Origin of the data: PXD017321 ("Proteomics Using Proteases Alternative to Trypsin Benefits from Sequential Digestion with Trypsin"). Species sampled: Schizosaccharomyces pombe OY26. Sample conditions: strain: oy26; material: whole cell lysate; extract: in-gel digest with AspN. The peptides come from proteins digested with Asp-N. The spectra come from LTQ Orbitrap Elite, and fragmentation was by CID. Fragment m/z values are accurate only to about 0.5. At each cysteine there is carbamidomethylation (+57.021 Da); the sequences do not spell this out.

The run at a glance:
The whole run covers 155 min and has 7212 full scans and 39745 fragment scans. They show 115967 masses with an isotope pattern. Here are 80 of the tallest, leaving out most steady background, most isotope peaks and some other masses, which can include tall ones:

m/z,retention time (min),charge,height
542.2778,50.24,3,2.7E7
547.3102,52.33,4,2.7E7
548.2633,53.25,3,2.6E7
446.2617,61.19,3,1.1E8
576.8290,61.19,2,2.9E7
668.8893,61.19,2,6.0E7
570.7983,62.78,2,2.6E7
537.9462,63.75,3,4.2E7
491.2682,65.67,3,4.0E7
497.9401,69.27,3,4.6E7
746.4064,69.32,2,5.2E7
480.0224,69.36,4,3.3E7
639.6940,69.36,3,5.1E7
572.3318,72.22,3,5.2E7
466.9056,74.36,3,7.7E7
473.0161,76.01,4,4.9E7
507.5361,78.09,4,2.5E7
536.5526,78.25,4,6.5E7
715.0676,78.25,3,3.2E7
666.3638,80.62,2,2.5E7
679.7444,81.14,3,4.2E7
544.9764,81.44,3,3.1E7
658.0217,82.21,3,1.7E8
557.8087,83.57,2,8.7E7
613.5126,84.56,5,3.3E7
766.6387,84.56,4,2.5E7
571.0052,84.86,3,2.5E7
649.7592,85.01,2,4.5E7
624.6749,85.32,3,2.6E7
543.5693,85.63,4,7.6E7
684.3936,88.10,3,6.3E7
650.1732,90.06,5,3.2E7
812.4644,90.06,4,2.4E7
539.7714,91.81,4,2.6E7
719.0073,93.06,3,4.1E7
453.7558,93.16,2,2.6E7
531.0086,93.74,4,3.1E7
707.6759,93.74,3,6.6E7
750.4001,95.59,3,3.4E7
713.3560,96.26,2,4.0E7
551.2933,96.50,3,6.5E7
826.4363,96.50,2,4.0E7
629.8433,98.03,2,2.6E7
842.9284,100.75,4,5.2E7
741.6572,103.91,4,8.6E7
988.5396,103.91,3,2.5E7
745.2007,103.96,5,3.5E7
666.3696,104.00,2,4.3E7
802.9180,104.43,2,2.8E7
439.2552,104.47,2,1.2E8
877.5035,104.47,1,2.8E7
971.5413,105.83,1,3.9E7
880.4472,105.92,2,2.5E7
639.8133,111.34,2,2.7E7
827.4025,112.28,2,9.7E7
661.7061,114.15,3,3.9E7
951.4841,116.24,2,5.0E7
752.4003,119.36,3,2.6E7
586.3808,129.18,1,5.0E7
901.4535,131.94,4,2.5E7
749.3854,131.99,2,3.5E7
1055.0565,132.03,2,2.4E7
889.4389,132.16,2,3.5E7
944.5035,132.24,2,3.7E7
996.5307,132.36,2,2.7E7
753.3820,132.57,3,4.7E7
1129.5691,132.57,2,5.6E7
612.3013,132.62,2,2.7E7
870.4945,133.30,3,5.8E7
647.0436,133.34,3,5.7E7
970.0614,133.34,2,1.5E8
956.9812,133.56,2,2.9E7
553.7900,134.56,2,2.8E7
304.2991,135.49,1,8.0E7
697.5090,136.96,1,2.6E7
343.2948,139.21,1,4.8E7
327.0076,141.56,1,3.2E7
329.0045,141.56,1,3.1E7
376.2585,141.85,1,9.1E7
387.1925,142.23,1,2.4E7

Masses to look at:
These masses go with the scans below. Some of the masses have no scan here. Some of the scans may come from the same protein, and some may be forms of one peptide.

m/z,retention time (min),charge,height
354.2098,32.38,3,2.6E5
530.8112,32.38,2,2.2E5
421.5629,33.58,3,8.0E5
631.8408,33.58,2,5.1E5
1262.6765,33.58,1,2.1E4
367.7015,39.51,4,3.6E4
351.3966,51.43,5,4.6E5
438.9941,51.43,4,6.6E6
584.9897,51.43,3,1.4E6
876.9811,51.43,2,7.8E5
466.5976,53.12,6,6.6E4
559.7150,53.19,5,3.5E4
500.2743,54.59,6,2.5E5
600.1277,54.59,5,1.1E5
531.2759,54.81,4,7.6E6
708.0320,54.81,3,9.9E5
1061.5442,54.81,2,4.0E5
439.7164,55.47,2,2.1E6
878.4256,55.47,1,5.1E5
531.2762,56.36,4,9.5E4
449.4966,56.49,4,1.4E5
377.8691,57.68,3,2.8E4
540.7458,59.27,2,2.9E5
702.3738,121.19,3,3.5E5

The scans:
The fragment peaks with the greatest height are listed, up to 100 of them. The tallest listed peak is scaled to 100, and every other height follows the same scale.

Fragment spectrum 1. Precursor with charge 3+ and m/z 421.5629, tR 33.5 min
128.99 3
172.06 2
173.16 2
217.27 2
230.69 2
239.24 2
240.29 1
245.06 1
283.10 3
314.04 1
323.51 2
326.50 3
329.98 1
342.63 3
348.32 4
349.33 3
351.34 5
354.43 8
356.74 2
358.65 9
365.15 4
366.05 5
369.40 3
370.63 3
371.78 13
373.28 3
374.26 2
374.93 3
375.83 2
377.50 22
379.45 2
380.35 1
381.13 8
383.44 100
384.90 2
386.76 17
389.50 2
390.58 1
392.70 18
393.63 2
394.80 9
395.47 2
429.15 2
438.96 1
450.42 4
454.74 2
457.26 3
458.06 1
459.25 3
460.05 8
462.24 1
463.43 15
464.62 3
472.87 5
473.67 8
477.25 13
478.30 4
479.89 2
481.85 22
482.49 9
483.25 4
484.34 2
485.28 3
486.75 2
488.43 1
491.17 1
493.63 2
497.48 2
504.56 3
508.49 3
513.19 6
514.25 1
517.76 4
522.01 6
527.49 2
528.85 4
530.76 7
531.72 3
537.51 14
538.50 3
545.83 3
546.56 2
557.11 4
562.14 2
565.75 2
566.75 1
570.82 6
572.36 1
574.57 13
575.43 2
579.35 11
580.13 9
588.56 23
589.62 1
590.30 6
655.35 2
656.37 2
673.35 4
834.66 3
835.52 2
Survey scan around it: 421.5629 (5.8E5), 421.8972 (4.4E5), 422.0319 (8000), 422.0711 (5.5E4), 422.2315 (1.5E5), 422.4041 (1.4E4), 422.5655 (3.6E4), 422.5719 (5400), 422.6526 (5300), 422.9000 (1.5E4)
Possible peptides: {"DGQKPFLKKDS": "99%"}
Protein: NAD-dependent malic enzyme (mae2, P40375)
Fragment matches: 477.25 = y4, 590.30 = y5 +L, 369.40 = y6(2+) +F, 481.85 = y8(2+) +KP, 545.83 = y9(2+) +Q, 574.57 = y10(2+) +G, 383.44 = y10(3+), 673.35 = b6, 579.35 = b10(2+), 386.76 = b10(3+), 459.25 = y4-H2O, 283.10 = b3-H2O, 478.30 = y4+i

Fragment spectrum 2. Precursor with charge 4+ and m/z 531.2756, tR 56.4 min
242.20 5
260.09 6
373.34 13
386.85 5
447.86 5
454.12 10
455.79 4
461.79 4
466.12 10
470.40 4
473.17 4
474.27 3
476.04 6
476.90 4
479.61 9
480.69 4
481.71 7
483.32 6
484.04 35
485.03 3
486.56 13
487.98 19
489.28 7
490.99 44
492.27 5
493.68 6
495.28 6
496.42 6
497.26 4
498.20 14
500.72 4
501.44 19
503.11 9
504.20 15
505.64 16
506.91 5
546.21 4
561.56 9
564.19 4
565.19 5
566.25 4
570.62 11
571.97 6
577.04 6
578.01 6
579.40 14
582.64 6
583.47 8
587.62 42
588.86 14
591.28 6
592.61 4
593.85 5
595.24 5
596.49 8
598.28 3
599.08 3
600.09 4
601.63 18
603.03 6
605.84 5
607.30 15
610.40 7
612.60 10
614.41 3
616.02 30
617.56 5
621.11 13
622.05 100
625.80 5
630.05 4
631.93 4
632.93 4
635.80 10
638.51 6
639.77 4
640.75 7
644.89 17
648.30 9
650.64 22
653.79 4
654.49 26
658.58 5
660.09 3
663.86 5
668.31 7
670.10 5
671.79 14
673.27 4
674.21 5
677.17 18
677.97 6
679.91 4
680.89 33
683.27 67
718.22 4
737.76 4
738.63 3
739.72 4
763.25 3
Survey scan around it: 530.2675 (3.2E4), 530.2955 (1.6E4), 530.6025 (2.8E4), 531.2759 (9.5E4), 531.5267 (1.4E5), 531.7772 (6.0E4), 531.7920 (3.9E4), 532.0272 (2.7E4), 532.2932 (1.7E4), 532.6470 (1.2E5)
Possible peptides: {"DGQKPFLKKDSDFKEVPSG": "98%"}
Protein: NAD-dependent malic enzyme (mae2, P40375)
Fragment matches: 260.09 = y3 +PSG, 484.04 = y13(3+), 673.27 = b6, 579.40 = b10(2+), 454.12 = b12(3+) +SD, 622.05 = b16(3+), 683.27 = b18(3+) +PS

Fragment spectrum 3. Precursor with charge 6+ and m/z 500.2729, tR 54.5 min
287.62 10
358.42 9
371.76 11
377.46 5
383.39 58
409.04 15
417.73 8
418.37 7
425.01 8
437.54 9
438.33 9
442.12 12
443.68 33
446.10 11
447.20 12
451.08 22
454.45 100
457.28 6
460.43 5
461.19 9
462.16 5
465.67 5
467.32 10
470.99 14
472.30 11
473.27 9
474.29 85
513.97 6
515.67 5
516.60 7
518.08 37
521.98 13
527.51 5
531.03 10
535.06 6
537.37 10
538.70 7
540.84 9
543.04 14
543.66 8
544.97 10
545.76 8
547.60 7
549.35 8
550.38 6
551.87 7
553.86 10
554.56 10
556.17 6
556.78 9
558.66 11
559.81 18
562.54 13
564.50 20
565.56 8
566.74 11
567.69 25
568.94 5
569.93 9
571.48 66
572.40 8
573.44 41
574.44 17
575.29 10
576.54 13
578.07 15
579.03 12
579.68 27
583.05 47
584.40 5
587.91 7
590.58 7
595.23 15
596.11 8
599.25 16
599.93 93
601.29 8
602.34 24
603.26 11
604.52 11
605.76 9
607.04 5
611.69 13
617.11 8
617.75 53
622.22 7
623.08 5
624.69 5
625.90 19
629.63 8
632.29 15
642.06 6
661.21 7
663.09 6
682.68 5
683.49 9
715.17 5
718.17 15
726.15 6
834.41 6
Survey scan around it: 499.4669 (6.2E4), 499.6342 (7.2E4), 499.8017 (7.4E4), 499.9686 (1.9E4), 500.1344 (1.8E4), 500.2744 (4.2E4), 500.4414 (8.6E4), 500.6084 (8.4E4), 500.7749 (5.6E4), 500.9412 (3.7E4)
Possible peptides: {"DRCGLLLERHAKIATDGQKPFLKKDS": "99%"}
Protein: NAD-dependent malic enzyme (mae2, P40375)
Fragment matches: 834.41 = y7, 583.05 = y16(3+), 602.34 = b5, 358.42 = b6(2+) +L, 617.75 = b16(3+), 603.26 = b5+i

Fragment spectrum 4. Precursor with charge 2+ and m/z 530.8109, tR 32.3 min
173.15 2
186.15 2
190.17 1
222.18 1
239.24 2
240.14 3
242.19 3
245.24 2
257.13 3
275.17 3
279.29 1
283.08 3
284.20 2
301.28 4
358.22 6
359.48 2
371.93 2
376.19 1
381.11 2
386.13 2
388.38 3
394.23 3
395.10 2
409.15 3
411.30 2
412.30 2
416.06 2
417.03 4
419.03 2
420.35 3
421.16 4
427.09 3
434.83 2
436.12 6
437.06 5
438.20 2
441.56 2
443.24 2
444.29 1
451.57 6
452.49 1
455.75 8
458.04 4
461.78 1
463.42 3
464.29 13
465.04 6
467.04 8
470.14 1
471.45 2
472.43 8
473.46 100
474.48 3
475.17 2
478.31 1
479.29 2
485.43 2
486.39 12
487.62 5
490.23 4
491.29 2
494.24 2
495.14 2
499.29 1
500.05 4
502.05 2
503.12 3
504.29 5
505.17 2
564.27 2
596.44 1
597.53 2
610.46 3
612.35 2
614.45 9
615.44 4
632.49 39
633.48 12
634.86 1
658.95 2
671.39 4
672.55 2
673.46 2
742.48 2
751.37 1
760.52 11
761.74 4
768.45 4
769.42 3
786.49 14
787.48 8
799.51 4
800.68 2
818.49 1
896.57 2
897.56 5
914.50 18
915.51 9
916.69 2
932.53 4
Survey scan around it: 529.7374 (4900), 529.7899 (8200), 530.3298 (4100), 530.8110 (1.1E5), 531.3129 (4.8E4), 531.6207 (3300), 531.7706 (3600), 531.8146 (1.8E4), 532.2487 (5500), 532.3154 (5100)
Compared with scan 1, this peptide measures about 202.06 Da lighter. The peaks in common include that scan's b6. Moved by the same mass, divided by the ion's charge: scan 1's y4 to 275.17 (y2 here), y5 to 388.38 (y3 here), y10(2+) to 473.46 (y8(2+) here).
Possible peptides: {"DGQKPFLKK": "99%"}
Protein: NAD-dependent malic enzyme (mae2, P40375)
Fragment matches: 275.17 = y2 +KK, 388.38 = y3 +L, 632.49 = y5 +PF, 760.52 = y6 +K, 473.46 = y8(2+) +GQ, 301.28 = b3 +DGQ, 673.46 = b6 +KPF, 786.49 = b7 +L, 914.50 = b8 +K, 614.45 = y5-H2O, 283.08 = b3-H2O, 411.30 = b4-H2O, 768.45 = b7-H2O, 896.57 = b8-H2O, 897.56 = b8-NH3, 633.48 = y5+i, 787.48 = b7+i, 915.51 = b8+i

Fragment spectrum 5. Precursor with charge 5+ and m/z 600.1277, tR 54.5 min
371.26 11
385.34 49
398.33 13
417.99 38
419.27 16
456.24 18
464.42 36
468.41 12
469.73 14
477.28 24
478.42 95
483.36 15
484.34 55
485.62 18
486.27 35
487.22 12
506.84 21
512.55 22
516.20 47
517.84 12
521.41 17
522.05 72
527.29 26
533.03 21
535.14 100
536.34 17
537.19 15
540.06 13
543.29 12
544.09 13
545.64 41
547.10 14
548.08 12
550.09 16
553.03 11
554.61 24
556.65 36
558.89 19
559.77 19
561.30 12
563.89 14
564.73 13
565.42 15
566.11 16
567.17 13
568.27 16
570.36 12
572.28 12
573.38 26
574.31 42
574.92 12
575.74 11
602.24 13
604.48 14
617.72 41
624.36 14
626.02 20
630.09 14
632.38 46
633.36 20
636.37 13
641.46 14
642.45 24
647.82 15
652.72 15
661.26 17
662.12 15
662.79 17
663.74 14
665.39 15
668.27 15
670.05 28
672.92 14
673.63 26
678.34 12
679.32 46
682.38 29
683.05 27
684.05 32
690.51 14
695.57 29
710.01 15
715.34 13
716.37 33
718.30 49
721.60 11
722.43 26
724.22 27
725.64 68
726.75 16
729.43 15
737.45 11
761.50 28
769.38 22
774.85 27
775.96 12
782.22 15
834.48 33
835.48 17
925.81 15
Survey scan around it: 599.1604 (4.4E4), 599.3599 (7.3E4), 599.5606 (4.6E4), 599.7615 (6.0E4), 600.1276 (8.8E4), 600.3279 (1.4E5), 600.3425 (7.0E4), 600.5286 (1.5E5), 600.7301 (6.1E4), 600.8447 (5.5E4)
Possible peptides: {"DRCGLLLERHAKIATDGQKPFLKKDS": "99%"}
Protein: NAD-dependent malic enzyme (mae2, P40375)
Fragment matches: 477.28 = y4, 737.45 = y6 +FL, 834.48 = y7 +P, 718.30 = y13(2+), 602.24 = b5, 715.34 = b6 +L, 725.64 = b12(2+), 782.22 = b13(2+) +I, 679.32 = b18(3+), 835.48 = y7+i

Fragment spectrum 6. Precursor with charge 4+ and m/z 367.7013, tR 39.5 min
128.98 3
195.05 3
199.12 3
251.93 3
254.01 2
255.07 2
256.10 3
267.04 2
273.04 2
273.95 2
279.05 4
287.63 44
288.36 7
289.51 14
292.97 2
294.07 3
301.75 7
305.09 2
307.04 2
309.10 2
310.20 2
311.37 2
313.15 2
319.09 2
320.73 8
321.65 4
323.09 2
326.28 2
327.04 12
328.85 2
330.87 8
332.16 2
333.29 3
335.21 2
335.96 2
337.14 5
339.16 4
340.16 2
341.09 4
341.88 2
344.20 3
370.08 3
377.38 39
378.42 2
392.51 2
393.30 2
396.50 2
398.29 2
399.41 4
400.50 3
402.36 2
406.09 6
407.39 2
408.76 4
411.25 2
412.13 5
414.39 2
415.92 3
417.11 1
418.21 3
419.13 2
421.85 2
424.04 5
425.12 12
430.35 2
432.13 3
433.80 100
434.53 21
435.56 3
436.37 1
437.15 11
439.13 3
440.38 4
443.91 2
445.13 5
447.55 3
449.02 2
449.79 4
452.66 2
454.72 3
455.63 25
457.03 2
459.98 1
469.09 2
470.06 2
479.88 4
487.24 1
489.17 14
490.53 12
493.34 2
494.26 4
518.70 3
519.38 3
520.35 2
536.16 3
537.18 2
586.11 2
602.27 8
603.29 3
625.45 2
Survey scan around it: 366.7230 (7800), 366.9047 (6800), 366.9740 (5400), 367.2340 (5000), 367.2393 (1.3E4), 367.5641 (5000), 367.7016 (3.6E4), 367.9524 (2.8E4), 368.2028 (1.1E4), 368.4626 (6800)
Possible peptides: {"DRCGLLLERHAK": "99%"}
Protein: NAD-dependent malic enzyme (mae2, P40375)
Fragment matches: 377.38 = y6(2+), 433.80 = y7(2+) +L, 289.51 = y7(3+), 490.53 = y8(2+) +L, 432.13 = b3 +DRC, 489.17 = b4 +G, 602.27 = b5 +L, 425.12 = y7-H2O(2+) or y7-NH3(2+), 603.29 = b5+i

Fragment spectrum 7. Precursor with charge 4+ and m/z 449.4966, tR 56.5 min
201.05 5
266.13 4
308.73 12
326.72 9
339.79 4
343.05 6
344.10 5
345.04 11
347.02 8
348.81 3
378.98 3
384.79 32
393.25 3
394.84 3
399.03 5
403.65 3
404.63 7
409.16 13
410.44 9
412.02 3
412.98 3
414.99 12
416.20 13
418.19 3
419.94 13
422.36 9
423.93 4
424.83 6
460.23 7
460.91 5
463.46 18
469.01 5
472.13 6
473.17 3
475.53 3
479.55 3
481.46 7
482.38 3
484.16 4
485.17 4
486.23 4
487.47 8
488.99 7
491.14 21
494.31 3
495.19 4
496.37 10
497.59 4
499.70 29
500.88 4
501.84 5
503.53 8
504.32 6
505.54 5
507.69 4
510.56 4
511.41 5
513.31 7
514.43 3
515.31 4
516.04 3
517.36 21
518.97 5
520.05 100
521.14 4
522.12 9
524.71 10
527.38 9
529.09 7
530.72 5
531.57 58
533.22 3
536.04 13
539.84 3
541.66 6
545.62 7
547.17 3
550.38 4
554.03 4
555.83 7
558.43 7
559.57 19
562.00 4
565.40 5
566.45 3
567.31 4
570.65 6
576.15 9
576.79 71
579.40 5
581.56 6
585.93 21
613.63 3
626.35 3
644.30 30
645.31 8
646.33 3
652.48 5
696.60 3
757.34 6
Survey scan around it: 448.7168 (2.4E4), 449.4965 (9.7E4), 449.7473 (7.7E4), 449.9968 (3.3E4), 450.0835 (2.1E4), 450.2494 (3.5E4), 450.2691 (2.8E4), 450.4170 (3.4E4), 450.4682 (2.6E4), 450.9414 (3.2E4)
Possible peptides: {"[Acetyl]-DRCGLLLERHAKIAT": "99%"}
Protein: NAD-dependent malic enzyme (mae2, P40375)
Fragment matches: 503.53 = y5, 463.46 = y8(2+) +ERH, 520.05 = y9(2+) +L, 347.02 = y9(3+), 576.79 = y10(2+) +L, 384.79 = y10(3+), 644.30 = b5, 757.34 = b6 +L, 559.57 = b14(3+), 645.31 = b5+i

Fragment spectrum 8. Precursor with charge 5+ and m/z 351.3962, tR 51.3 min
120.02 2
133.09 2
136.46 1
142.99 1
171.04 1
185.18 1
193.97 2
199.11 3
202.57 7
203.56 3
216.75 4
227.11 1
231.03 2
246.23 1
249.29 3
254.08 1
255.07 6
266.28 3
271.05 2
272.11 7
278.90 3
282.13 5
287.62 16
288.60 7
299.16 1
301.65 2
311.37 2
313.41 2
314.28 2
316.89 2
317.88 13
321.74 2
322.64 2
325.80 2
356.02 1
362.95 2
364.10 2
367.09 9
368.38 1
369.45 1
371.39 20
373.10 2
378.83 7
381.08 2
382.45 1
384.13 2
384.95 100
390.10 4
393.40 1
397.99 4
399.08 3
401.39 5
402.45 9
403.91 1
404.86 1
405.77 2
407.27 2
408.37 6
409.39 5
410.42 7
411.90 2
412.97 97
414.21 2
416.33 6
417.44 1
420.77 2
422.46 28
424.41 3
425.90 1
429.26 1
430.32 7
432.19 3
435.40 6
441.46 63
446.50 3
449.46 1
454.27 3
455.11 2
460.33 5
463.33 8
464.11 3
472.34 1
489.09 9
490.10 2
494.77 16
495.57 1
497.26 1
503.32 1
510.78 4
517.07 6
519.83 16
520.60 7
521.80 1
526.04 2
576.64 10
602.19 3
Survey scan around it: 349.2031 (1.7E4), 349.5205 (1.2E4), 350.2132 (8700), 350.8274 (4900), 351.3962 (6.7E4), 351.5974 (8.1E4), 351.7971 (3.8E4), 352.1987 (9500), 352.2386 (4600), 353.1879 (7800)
Compared with scan 7, this peptide measures about 42.01 Da lighter. Shared peaks include scan 7's y9(2+), y10(2+) and y10(3+). Shifted by that mass: scan 7's b5 to 602.19.
Possible peptides: {"DRCGLLLERHAKIAT": "99%"}
Protein: NAD-dependent malic enzyme (mae2, P40375)
Fragment matches: 120.02 = y1 +T, 519.83 = y9(2+), 576.64 = y10(2+) +L, 384.95 = y10(3+), 422.46 = y11(3+) +L, 494.77 = y13(3+) +CG, 272.11 = b2 +DR, 489.09 = b4 +CG, 602.19 = b5 +L, 441.46 = y12(3+) or b11(3+), 490.10 = b4+i

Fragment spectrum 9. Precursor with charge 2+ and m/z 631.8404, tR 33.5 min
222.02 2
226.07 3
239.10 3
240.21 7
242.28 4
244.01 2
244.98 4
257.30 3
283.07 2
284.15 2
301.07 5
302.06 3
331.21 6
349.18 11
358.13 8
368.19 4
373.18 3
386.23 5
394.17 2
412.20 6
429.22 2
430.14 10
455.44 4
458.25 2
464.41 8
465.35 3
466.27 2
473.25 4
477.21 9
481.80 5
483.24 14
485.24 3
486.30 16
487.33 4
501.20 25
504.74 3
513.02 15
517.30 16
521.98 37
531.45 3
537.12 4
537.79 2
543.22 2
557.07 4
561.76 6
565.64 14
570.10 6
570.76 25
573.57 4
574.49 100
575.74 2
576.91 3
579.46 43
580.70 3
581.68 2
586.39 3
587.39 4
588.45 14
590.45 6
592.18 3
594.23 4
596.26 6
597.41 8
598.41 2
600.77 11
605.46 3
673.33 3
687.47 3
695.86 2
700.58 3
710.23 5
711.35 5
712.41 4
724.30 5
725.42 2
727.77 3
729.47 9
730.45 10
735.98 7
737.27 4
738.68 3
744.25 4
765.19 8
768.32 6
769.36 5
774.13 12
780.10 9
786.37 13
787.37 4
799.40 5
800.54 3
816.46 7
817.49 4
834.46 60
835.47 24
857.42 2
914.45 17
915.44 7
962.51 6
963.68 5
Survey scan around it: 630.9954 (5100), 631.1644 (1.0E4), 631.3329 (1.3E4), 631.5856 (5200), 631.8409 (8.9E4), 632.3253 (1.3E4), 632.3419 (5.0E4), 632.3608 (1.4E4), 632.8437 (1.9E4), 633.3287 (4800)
Same neutral mass as scan 1, at another charge and at about the same time. The peaks in common include scan 1's b6, b10(2+), y4 and y10(2+).
Possible peptides: {"DGQKPFLKKDS": "99%"}
Protein: NAD-dependent malic enzyme (mae2, P40375)
Fragment matches: 349.18 = y3 +KDS, 477.21 = y4 +K, 834.46 = y7 +PFL, 962.51 = y8 +K, 574.49 = y10(2+) +GQ, 301.07 = b3 +DGQ, 429.22 = b4 +K, 673.33 = b6 +PF, 786.37 = b7 +L, 914.45 = b8 +K, 521.98 = b9(2+) +K, 579.46 = b10(2+) +D, 816.46 = y7-H2O, 283.07 = b3-H2O, 412.20 = b4-NH3, 768.32 = b7-H2O, 787.37 = b7+i, 835.47 = y7+i, 915.44 = b8+i

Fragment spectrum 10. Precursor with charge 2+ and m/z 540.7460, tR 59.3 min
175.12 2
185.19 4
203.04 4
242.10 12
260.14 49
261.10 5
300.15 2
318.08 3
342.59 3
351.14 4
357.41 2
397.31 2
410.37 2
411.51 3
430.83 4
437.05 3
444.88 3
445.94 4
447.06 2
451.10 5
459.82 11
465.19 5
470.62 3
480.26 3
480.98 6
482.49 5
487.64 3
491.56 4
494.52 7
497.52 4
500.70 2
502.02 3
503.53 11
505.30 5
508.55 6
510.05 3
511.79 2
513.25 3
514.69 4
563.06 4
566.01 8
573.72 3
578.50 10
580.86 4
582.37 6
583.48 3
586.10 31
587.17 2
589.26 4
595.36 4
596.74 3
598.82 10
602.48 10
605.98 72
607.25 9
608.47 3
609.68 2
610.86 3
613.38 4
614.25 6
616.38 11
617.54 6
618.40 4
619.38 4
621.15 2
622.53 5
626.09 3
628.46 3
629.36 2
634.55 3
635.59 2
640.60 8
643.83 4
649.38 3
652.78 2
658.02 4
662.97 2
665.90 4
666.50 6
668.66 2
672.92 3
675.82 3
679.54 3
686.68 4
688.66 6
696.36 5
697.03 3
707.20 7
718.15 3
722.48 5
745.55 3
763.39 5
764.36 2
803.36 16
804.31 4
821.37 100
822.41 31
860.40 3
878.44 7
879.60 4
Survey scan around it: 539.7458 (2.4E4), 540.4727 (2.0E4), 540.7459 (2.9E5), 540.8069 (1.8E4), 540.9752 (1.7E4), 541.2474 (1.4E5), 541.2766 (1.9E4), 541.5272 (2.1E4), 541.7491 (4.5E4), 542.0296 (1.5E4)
Possible peptides: {"DSDFKEVPSG": "99%"}
Protein: NAD-dependent malic enzyme (mae2, P40375)
Fragment matches: 260.14 = y3 +PSG, 616.38 = y6 +KEV, 763.39 = y7 +F, 878.44 = y8 +D, 203.04 = b2 +DS, 318.08 = b3 +D, 465.19 = b4 +F, 821.37 = b7 +KEV, 459.82 = b8(2+) +P, 503.53 = b9(2+) +S, 242.10 = y3-H2O, 803.36 = b7-H2O, 175.12 = a2, 764.36 = y7+i, 822.41 = b7+i, 879.60 = y8+i

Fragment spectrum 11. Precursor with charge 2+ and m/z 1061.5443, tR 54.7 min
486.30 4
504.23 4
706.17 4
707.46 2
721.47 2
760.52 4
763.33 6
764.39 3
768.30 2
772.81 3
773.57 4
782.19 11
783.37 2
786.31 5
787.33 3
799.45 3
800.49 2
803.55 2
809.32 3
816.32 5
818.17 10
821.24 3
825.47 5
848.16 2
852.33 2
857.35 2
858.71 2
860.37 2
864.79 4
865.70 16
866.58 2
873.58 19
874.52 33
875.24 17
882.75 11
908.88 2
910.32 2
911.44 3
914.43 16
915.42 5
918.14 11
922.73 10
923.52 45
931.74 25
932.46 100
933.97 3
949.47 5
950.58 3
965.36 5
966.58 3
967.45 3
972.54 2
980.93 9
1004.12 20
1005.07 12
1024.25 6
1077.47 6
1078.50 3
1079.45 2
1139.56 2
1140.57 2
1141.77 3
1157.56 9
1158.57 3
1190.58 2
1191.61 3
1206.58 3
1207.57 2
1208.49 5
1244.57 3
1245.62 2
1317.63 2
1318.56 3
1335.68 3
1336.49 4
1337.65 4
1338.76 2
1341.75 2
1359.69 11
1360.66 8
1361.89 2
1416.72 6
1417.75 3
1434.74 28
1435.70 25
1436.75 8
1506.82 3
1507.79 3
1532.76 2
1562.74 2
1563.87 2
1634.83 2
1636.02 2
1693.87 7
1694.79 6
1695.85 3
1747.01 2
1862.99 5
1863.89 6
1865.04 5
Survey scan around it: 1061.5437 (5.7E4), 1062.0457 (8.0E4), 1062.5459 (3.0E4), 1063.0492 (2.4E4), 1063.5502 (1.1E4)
Compared with scan 9, the neutral mass is about 859.41 Da heavier. The peaks in common include scan 9's b7 and b8. Moved by the same mass, divided by the ion's charge: that scan's y3 to 1208.49 (y11 here), y7 to 1693.87 (y15 here), y10(2+) to 1004.12 (y18(2+) here).
Possible peptides: {"DGQKPFLKKDSDFKEVPSG": "99%"}
Protein: NAD-dependent malic enzyme (mae2, P40375)
Fragment matches: 763.33 = y7, 965.36 = y9 +SD, 1208.49 = y11 +KD, 1693.87 = y15, 911.44 = y16(2+) +K, 1004.12 = y18(2+) +GQ, 786.31 = b7, 914.43 = b8 +K, 1157.56 = b10 +KD, 1244.57 = b11 +S, 1359.69 = b12 +D, 1506.82 = b13 +F, 1634.83 = b14 +K, 818.17 = b14(2+), 1862.99 = b16 +EV, 932.46 = b16(2+), 980.93 = b17(2+) +P, 860.37 = y8-H2O, 1190.58 = y11-H2O, 1318.56 = y12-H2O, 768.30 = b7-H2O, 1139.56 = b10-H2O, 1140.57 = b10-NH3, 873.58 = b15-H2O(2+), 764.39 = y7+i, 915.42 = b8+i, 1158.57 = b10+i, 1245.62 = b11+i, 1360.66 = b12+i, 1507.79 = b13+i, 1636.02 = b14+i, 1694.79 = y15+i, 1863.89 = b16+i

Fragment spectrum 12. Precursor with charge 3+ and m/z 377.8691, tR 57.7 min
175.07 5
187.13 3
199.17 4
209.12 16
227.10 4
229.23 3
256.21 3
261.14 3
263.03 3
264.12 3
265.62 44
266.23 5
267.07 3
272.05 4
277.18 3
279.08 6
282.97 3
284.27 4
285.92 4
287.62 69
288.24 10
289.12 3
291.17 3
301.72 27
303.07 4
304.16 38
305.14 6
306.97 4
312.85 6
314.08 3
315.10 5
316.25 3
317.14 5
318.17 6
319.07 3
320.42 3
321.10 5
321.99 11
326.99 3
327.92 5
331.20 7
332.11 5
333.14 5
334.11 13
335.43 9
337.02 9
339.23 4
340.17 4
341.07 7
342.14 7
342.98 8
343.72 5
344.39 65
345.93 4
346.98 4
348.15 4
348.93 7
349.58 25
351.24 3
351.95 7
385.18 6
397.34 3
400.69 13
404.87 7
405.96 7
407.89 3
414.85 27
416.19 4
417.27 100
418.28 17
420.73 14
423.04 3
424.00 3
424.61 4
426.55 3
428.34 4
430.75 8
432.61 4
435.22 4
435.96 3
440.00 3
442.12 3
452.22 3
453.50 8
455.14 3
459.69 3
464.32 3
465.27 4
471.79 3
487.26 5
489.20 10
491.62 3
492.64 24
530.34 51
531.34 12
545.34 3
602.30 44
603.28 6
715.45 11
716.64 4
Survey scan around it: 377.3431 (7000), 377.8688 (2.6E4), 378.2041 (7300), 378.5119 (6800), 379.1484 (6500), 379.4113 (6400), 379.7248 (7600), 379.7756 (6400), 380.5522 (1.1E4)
Relative to scan 6, the neutral mass is about 336.19 Da lighter. The peaks in common include that scan's b4 and b5. Shifted by that mass, divided by the ion's charge: scan 6's y6(2+) to 209.12 (y3(2+) here), y7(2+) to 265.62 (y4(2+) here).
Possible peptides: {"DRCGLLLER": "99%"}
Protein: NAD-dependent malic enzyme (mae2, P40375)
Fragment matches: 304.16 = y2 +ER, 417.27 = y3 +L, 209.12 = y3(2+), 530.34 = y4 +L, 265.62 = y4(2+), 430.75 = y7(2+) +CGL, 489.20 = b4, 602.30 = b5 +L, 301.72 = b5(2+), 715.45 = b6 +L, 414.85 = b7(2+) +L, 418.28 = y3+i, 531.34 = y4+i, 603.28 = b5+i, 716.64 = b6+i

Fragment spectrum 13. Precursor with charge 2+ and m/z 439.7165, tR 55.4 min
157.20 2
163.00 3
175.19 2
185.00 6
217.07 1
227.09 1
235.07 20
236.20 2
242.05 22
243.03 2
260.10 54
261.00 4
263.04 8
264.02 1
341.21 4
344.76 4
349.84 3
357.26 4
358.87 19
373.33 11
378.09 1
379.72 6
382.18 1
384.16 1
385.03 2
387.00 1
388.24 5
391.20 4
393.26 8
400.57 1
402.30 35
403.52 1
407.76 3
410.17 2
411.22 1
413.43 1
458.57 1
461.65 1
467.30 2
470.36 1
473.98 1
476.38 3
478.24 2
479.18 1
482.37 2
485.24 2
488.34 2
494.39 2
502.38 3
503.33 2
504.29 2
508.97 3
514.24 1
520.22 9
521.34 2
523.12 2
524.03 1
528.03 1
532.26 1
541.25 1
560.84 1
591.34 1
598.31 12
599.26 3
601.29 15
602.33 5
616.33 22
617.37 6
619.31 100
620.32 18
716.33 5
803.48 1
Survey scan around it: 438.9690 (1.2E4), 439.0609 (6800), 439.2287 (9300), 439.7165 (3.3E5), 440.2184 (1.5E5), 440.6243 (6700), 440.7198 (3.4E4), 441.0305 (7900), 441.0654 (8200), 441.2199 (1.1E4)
Compared with scan 10, the neutral mass is about 202.06 Da lighter. Recurring here: scan 10's y3 and y6. Moved by the same mass, divided by the ion's charge: that scan's b4 to 263.04 (b2 here), b7 to 619.31 (b5 here), b8(2+) to 358.87 (b6(2+) here), b9(2+) to 402.30 (b7(2+) here).
Possible peptides: {"DFKEVPSG": "99%"}
Protein: NAD-dependent malic enzyme (mae2, P40375)
Fragment matches: 163.00 = y2 +SG, 260.10 = y3 +P, 616.33 = y6 +KEV, 263.04 = b2 +DF, 391.20 = b3 +K, 520.22 = b4 +E, 619.31 = b5 +V, 716.33 = b6 +P, 358.87 = b6(2+), 402.30 = b7(2+) +S, 242.05 = y3-H2O, 341.21 = y4-H2O, 598.31 = y6-H2O, 601.29 = b5-H2O, 235.07 = a2, 373.33 = y7-H2O(2+) or b3-H2O, 521.34 = b4+i, 617.37 = y6+i, 620.32 = b5+i

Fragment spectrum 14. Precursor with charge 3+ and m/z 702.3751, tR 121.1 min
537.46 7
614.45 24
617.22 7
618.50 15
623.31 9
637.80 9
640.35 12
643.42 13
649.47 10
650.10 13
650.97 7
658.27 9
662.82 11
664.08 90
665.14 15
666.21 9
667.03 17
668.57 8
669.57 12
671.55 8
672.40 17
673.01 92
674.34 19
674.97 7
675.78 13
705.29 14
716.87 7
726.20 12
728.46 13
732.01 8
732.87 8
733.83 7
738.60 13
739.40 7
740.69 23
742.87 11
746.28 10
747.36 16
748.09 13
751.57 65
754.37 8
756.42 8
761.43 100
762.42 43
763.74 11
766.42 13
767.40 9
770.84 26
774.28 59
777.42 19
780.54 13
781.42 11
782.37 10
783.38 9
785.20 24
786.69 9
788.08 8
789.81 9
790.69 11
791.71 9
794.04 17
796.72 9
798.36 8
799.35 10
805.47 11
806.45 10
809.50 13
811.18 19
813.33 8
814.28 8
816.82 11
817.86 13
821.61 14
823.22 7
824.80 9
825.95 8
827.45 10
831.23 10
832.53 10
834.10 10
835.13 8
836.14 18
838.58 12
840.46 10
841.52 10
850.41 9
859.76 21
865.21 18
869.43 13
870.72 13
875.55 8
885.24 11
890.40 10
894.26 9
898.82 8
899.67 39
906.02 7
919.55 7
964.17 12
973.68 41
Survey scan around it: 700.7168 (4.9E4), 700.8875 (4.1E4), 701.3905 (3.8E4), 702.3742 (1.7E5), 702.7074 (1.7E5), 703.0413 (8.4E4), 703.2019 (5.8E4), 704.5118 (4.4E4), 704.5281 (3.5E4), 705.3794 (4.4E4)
Possible peptides: unknown

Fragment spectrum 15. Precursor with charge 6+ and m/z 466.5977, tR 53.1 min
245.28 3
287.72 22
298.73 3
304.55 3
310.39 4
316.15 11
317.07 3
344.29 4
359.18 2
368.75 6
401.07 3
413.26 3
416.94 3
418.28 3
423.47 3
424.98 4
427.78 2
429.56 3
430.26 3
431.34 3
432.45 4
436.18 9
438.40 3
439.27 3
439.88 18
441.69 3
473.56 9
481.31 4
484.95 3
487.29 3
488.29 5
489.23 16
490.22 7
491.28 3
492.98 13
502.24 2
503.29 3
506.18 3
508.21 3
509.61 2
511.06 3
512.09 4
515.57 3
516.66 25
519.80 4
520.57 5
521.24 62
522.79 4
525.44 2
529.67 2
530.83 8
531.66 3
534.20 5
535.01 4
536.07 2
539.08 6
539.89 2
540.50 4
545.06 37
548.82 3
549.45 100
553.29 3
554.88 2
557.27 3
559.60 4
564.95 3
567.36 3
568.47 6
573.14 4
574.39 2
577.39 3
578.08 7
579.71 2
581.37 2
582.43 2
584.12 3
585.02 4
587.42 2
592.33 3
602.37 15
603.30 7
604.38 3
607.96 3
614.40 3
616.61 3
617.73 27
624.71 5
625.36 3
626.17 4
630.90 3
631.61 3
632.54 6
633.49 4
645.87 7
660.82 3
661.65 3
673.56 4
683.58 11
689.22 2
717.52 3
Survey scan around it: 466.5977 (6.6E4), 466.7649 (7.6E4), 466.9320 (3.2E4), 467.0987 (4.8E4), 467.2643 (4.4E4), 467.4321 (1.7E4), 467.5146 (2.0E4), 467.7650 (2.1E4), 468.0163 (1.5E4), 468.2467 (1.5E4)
Possible peptides: {"DRCGLLLERHAKIATDGQKPFLKK": "99%"}
Protein: NAD-dependent malic enzyme (mae2, P40375)
Fragment matches: 473.56 = y8(2+), 530.83 = y9(2+) +D, 489.23 = b4, 602.37 = b5 +L, 617.73 = b16(3+), 490.22 = b4+i, 603.30 = b5+i

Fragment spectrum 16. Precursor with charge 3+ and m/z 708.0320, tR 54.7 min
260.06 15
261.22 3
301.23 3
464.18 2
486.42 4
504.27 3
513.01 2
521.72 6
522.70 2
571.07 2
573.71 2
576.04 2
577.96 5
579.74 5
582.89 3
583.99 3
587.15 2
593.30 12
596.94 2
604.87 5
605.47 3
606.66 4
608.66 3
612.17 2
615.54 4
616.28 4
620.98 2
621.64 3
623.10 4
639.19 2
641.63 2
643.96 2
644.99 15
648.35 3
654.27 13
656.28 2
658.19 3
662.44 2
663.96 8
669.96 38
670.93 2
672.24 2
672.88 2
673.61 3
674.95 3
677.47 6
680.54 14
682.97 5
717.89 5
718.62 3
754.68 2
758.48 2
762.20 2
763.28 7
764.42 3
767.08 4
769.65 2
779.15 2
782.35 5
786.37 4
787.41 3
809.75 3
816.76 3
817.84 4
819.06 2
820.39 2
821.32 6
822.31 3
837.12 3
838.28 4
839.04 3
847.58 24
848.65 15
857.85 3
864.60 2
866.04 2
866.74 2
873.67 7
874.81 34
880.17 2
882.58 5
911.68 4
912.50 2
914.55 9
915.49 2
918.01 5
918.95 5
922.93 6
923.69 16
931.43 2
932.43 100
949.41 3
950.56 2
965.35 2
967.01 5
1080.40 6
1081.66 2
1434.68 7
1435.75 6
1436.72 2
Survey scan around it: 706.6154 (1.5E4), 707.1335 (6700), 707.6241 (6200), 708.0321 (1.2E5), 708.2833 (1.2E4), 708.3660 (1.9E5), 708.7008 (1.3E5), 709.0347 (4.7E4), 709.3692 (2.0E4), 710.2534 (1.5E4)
The same neutral mass as scan 11, at another charge and at about the same time. Recurring here: that scan's b7, b8, b14(2+), b16(2+), y7, y9 and y16(2+).
Possible peptides: {"DGQKPFLKKDSDFKEVPSG": "99%"}
Protein: NAD-dependent malic enzyme (mae2, P40375)
Fragment matches: 260.06 = y3 +PSG, 616.28 = y6 +KEV, 763.28 = y7 +F, 965.35 = y9 +SD, 1080.40 = y10 +D, 604.87 = y11(2+) +K, 847.58 = y15(2+), 911.68 = y16(2+) +K, 669.96 = y18(3+) +GQ, 786.37 = b7, 914.55 = b8 +K, 521.72 = b9(2+) +K, 680.54 = b12(2+) +DSD, 817.84 = b14(2+) +FK, 882.58 = b15(2+) +E, 932.43 = b16(2+) +V, 654.27 = b17(3+) +P, 656.28 = b6-NH3, 644.99 = y17-H2O(3+) or y17-NH3(3+), 764.42 = y7+i, 915.49 = b8+i

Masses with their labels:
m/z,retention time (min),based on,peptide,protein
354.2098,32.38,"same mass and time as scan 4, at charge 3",DGQKPFLKK,mae2
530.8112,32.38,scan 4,DGQKPFLKK,mae2
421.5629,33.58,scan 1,DGQKPFLKKDS,mae2
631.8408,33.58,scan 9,DGQKPFLKKDS,mae2
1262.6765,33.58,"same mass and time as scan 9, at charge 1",DGQKPFLKKDS,mae2
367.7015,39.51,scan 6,DRCGLLLERHAK,mae2
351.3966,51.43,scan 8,DRCGLLLERHAKIAT,mae2
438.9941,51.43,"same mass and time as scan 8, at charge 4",DRCGLLLERHAKIAT,mae2
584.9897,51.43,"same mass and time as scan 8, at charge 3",DRCGLLLERHAKIAT,mae2
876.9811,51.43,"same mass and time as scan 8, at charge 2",DRCGLLLERHAKIAT,mae2
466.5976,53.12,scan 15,DRCGLLLERHAKIATDGQKPFLKK,mae2
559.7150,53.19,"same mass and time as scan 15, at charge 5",DRCGLLLERHAKIATDGQKPFLKK,mae2
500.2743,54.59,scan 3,DRCGLLLERHAKIATDGQKPFLKKDS,mae2
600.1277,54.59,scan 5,DRCGLLLERHAKIATDGQKPFLKKDS,mae2
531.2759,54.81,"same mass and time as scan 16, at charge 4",DGQKPFLKKDSDFKEVPSG,mae2
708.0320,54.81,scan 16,DGQKPFLKKDSDFKEVPSG,mae2
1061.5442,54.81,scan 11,DGQKPFLKKDSDFKEVPSG,mae2
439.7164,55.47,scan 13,DFKEVPSG,mae2
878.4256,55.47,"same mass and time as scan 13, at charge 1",DFKEVPSG,mae2
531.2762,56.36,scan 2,DGQKPFLKKDSDFKEVPSG,mae2
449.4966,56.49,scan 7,[Acetyl]-DRCGLLLERHAKIAT,mae2
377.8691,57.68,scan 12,DRCGLLLER,mae2
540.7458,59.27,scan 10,DSDFKEVPSG,mae2
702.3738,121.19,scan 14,unknown,-

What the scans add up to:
- Scans 1, 2, 3, 4, 5, 6, 7, 8, 9, 10, 11, 12, 13, 15 and 16: 10 peptides of NAD-dependent malic enzyme (mae2, P40375). These scans cover residues 338-371 of its 565 residues.